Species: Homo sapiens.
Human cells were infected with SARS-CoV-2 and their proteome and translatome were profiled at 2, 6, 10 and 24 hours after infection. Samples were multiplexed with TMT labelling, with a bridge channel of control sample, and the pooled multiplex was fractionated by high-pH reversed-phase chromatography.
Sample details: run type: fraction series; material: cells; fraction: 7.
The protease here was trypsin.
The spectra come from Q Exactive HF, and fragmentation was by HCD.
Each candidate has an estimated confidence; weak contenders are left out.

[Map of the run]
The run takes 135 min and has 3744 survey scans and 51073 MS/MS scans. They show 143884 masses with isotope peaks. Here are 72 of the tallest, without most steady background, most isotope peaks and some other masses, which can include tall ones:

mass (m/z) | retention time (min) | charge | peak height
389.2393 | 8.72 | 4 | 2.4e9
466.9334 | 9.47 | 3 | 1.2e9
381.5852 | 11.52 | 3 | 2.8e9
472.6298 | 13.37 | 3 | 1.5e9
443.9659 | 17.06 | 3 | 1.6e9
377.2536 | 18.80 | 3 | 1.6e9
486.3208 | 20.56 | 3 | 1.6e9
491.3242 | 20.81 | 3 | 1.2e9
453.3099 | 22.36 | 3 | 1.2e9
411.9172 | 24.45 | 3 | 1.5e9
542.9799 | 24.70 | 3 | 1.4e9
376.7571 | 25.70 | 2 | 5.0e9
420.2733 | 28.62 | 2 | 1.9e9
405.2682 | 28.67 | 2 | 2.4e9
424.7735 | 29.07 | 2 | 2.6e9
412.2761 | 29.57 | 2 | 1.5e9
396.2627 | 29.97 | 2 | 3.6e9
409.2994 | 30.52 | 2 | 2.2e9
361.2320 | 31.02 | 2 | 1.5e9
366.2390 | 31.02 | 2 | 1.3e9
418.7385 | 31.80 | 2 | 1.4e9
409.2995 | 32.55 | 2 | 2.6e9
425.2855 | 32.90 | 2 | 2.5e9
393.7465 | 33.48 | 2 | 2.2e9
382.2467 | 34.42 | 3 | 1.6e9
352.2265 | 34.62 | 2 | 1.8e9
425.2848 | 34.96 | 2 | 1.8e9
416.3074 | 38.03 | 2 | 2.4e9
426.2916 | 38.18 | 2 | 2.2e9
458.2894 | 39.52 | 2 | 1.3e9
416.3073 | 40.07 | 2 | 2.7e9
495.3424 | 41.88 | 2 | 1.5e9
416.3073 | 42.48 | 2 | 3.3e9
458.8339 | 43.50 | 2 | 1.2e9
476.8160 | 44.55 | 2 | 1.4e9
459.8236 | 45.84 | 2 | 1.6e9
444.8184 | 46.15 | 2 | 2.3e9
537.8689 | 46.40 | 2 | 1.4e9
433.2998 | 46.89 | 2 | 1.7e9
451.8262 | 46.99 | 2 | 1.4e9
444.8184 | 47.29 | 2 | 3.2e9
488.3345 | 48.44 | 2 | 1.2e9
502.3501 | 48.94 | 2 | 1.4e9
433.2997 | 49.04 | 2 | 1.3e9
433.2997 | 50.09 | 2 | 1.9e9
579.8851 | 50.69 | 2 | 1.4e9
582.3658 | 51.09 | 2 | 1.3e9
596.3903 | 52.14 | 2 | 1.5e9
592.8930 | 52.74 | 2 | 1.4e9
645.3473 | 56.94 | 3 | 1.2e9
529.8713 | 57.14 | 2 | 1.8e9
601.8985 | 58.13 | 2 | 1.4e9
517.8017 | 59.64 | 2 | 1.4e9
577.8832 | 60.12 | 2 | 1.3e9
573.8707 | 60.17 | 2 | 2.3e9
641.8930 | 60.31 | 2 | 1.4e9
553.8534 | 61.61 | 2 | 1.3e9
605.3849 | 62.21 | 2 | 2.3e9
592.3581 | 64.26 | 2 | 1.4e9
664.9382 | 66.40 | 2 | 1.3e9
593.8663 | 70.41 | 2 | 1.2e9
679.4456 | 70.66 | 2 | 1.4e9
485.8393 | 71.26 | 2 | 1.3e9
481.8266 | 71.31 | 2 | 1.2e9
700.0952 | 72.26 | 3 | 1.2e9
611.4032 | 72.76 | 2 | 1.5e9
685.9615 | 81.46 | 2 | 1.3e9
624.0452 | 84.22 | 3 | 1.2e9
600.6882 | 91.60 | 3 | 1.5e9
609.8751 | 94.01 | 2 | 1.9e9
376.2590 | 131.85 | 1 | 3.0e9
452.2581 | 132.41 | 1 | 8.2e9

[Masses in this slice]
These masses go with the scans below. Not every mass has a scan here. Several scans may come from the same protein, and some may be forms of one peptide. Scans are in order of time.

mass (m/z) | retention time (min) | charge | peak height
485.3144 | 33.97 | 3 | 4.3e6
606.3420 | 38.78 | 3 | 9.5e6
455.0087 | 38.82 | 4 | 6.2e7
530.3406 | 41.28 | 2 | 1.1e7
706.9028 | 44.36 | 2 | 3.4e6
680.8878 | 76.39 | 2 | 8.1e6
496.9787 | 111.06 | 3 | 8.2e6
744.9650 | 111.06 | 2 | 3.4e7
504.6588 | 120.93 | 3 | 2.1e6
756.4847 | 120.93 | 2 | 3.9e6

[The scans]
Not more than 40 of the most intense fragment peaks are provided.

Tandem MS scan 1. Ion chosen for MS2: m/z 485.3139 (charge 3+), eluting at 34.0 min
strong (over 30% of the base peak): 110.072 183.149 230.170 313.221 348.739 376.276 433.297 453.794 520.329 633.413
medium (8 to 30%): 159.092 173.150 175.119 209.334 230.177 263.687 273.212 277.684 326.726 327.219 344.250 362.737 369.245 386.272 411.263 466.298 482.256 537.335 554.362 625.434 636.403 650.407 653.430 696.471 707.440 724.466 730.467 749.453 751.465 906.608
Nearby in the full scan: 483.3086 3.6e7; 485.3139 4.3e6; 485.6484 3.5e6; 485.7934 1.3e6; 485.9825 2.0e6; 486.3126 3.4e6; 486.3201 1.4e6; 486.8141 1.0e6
Peak labels: 230.170 (tag ion), 277.684 (b3++), 327.219 (b4++), 362.737 (b5++), 376.276 (y1), 386.272 (b1), 411.263 (b6++), 433.297 (y2), 466.298 (b2-NH3), 520.329 (y3), 537.335 (b3-NH3), 554.362 (b3), 625.434 (a4), 633.413 (y4), 636.403 (b4-NH3), 653.430 (b4), 696.471 (a5), 707.440 (b5-NH3), 724.466 (b5), 730.467 (y5)
Proposed sequence: [+229.1629]-RPAVAPLSGK[+229.1629], probability 0.99
From: [F-actin]-monooxygenase MICAL3 (MICAL3, Q7RTP6)

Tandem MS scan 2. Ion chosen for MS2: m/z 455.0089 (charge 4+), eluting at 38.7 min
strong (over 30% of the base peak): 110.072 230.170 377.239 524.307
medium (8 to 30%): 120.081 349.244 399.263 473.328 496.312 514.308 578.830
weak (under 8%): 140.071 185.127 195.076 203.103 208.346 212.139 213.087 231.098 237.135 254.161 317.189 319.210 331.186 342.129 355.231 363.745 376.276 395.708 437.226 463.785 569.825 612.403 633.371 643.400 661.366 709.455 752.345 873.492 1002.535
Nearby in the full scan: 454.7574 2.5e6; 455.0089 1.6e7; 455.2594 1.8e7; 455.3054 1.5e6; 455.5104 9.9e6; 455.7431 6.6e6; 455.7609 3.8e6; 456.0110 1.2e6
Peak labels: 110.072 (H immonium), 120.081 (F immonium), 203.103 (ET-CO internal), 213.087 (ET-H2O internal), 230.170 (tag ion), 231.098 (ET internal), 254.161 (PR internal), 331.186 (b3++), 349.244 (a1), 355.231 (y4-NH3++), 363.745 (y4++), 376.276 (y1), 377.239 (b1), 395.708 (b4++), 399.263 (y5++), 437.226 (b5-H2O++), 463.785 (y6++), 473.328 (y2), 496.312 (a2), 514.308 (y7++), 524.307 (b2), 569.825 (y8-H2O++), 578.830 (y8++), 612.403 (y3-NH3), 633.371 (a3), 661.366 (b3), 709.455 (y4-NH3)
Proposed sequence: [+229.1629]-FFHETEAPRPK[+229.1629], probability 0.99
From: NADH dehydrogenase [ubiquinone] 1 alpha subcomplex subunit 6 (NDUFA6, P56556)

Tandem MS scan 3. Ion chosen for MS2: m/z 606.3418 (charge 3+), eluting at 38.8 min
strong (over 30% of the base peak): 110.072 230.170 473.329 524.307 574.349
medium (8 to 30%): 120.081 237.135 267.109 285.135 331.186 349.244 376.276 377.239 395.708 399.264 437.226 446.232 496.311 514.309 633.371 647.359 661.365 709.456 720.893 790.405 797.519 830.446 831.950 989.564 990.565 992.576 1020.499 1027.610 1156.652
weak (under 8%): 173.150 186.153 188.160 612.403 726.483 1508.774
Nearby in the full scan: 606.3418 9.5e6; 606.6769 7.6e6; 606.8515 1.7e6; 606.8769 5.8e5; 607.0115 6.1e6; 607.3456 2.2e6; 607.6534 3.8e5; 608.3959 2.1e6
The same neutral mass as scan 2, at another charge and at about the same time. The peaks in common include that scan's b2, b3, b3++, b4++, y1, y2, y5++ and y7++.
Peak labels: 110.072 (H immonium), 120.081 (F immonium), 230.170 (tag ion), 267.109 (HE internal), 285.135 (FH internal), 331.186 (b3++), 349.244 (a1), 376.276 (y1), 377.239 (b1), 395.708 (b4++), 399.264 (y5++), 437.226 (b5-H2O++), 446.232 (b5++), 473.329 (y2), 496.311 (a2), 514.309 (y7++), 524.307 (b2), 612.403 (y3-NH3), 633.371 (a3), 647.359 (y9++), 661.365 (b3), 709.456 (y4-NH3), 720.893 (y10++), 726.483 (y4), 790.405 (b4), 797.519 (y5), 1020.499 (b6), 1027.610 (y7), 1156.652 (y8)
Proposed sequence: [+229.1629]-FFHETEAPRPK[+229.1629], probability 0.99
From: NADH dehydrogenase [ubiquinone] 1 alpha subcomplex subunit 6 (NDUFA6, P56556)

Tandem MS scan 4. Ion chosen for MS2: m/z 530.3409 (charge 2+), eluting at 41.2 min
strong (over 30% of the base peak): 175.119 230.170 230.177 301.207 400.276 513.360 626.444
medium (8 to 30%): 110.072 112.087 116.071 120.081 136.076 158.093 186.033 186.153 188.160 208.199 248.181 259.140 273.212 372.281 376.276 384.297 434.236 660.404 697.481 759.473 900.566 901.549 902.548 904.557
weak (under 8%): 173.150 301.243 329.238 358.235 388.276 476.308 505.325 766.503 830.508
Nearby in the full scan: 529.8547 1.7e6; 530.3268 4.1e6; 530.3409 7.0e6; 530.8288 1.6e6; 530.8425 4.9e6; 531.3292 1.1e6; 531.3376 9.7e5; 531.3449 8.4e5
Peak labels: 112.087 (R-NH3 immonium), 158.093 (y1-NH3), 175.119 (y1), 230.170 (tag ion), 259.140 (y2-NH3), 273.212 (a1), 301.207 (b1), 372.281 (a2), 400.276 (b2), 434.236 (y4), 513.360 (b3), 626.444 (b4), 660.404 (y6), 697.481 (b5), 759.473 (y7), 766.503 (b6-H2O)
Proposed sequence: [+229.1629]-AVLIASTR, probability 0.99
From: [F-actin]-monooxygenase MICAL3 (MICAL3, Q7RTP6)

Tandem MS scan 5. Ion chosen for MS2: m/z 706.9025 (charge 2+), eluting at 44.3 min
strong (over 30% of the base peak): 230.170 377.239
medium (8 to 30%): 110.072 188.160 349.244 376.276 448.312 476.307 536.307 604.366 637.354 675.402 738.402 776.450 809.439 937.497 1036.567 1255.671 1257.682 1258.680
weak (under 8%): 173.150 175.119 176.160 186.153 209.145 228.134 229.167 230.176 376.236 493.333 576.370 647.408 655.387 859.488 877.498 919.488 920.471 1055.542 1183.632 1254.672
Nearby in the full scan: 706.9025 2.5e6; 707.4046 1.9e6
Peak labels: 228.134 (VQ internal), 230.170 (tag ion), 349.244 (a1), 376.276 (y1), 377.239 (b1), 448.312 (a2), 476.307 (b2), 536.307 (y2), 576.370 (a3), 604.366 (b3), 637.354 (y3), 647.408 (a4), 675.402 (b4), 738.402 (y4), 776.450 (b5), 809.439 (y5), 859.488 (b6-H2O), 877.498 (b6), 919.488 (y6-H2O), 920.471 (y6-NH3), 937.497 (y6), 1036.567 (y7)
Proposed sequence: [+229.1629]-FVQATTC[+57.0215]K[+229.1629], probability 0.99
From: [F-actin]-monooxygenase MICAL3 (MICAL3, Q7RTP6)

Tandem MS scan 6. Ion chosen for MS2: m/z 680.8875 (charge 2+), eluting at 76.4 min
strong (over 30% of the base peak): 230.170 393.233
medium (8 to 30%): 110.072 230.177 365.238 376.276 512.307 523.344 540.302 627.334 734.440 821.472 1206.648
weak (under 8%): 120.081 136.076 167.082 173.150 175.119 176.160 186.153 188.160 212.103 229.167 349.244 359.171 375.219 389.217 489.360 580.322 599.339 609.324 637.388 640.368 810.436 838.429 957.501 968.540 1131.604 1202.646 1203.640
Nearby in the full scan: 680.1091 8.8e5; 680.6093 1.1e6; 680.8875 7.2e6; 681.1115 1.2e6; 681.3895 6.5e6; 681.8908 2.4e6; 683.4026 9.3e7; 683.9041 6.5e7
Peak labels: 120.081 (F immonium), 136.076 (Y immonium), 212.103 (PN internal), 230.170 (tag ion), 359.171 (PNF internal), 365.238 (a1), 376.276 (y1), 393.233 (b1), 512.307 (a2), 523.344 (y2), 540.302 (b2), 599.339 (a3), 609.324 (b3-H2O), 627.334 (b3), 637.388 (y3), 734.440 (y4), 810.436 (a5), 821.472 (y5), 838.429 (b5), 968.540 (y6)
Proposed sequence: [+229.1629]-YFSPNFK[+229.1629], probability 0.99
From: Phosphatidylinositol 3,4,5-trisphosphate 3-phosphatase and dual-specificity protein phosphatase PTEN (PTEN, P60484)

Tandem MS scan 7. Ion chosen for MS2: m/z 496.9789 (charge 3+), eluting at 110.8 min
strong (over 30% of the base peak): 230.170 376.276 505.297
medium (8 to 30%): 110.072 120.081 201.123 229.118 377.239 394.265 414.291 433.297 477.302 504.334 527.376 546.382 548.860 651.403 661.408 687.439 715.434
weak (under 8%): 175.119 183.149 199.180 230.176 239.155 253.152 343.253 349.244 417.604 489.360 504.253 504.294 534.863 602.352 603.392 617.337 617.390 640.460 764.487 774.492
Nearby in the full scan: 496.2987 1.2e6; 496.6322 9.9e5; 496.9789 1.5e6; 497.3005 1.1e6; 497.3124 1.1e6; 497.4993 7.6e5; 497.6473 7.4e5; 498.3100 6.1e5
Peak labels: 120.081 (F immonium), 201.123 (LD-CO internal), 229.118 (LD internal), 230.170 (tag ion), 349.244 (a1), 376.276 (y1), 377.239 (b1), 477.302 (a2), 489.360 (y2), 505.297 (b2), 546.382 (y3), 602.352 (b3), 661.408 (y4), 687.439 (a4), 715.434 (b4), 774.492 (y5)
Proposed sequence: [+229.1629]-FQPLLDGLK[+229.1629], probability 0.99
From: Protein diaphanous homolog 1 (DIAPH1, O60610)

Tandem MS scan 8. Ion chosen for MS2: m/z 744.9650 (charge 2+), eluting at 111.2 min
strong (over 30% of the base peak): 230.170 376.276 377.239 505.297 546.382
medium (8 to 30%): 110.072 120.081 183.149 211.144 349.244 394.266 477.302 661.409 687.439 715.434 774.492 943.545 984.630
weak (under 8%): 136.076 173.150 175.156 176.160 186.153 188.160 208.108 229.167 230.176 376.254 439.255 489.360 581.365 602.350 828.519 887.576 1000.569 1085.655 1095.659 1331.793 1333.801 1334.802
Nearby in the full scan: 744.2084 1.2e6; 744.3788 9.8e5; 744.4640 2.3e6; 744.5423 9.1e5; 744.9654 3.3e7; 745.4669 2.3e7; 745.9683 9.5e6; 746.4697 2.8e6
Same neutral mass as scan 7, in a different charge state and at about the same time. Shared peaks include scan 7's b2, b3, b4, y1, y2, y3, y4 and y5.
Peak labels: 120.081 (F immonium), 183.149 (PL-CO internal), 211.144 (PL internal), 230.170 (tag ion), 349.244 (a1), 376.276 (y1), 377.239 (b1), 439.255 (PLLD internal), 477.302 (a2), 489.360 (y2), 505.297 (b2), 546.382 (y3), 602.350 (b3), 661.409 (y4), 687.439 (a4), 715.434 (b4), 774.492 (y5), 828.519 (b5), 887.576 (y6), 943.545 (b6), 984.630 (y7), 1000.569 (b7)
Proposed sequence: [+229.1629]-FQPLLDGLK[+229.1629], probability 0.99
From: Protein diaphanous homolog 1 (DIAPH1, O60610)

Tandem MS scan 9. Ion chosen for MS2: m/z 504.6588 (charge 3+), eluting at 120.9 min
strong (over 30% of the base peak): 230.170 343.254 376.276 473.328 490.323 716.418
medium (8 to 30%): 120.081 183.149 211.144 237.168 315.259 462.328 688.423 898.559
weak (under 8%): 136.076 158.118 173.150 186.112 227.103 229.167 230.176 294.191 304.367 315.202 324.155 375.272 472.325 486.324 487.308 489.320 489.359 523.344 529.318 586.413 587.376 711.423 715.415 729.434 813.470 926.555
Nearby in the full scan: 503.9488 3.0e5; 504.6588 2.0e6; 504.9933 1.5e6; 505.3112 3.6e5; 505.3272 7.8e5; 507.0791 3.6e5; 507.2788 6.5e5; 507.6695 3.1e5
Peak labels: 120.081 (F immonium), 183.149 (PL-CO internal), 211.144 (PL internal), 227.103 (PE internal), 230.170 (tag ion), 237.168 (y2++), 315.259 (a1), 324.155 (PEP internal), 343.254 (b1), 376.276 (y1), 462.328 (a2), 473.328 (y2), 490.323 (b2), 586.413 (y3), 587.376 (b3), 688.423 (a4), 716.418 (b4), 813.470 (b5), 898.559 (a6), 926.555 (b6)
Proposed sequence: [+229.1629]-LFPEPLLPK[+229.1629], probability 0.99
From: [F-actin]-monooxygenase MICAL3 (MICAL3, Q7RTP6)

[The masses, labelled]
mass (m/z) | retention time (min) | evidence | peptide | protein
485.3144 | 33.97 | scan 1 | [+229.1629]-RPAVAPLSGK[+229.1629] | MICAL3
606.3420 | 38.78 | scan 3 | [+229.1629]-FFHETEAPRPK[+229.1629] | NDUFA6
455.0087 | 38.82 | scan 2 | [+229.1629]-FFHETEAPRPK[+229.1629] | NDUFA6
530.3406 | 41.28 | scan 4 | [+229.1629]-AVLIASTR | MICAL3
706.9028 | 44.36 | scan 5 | [+229.1629]-FVQATTC[+57.0215]K[+229.1629] | MICAL3
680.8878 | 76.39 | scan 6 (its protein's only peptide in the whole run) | [+229.1629]-YFSPNFK[+229.1629] | PTEN (rests on one peptide)
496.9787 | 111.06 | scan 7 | [+229.1629]-FQPLLDGLK[+229.1629] | DIAPH1
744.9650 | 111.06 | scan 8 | [+229.1629]-FQPLLDGLK[+229.1629] | DIAPH1
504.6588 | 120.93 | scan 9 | [+229.1629]-LFPEPLLPK[+229.1629] | MICAL3
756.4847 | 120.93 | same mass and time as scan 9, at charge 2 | [+229.1629]-LFPEPLLPK[+229.1629] | MICAL3

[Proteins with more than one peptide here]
- Scans 1, 4, 5 and 9: 4 peptides of [F-actin]-monooxygenase MICAL3 (MICAL3, Q7RTP6). These scans cover residues 19-26, 641-648, 830-839 and 1197-1205 of its 2002 residues.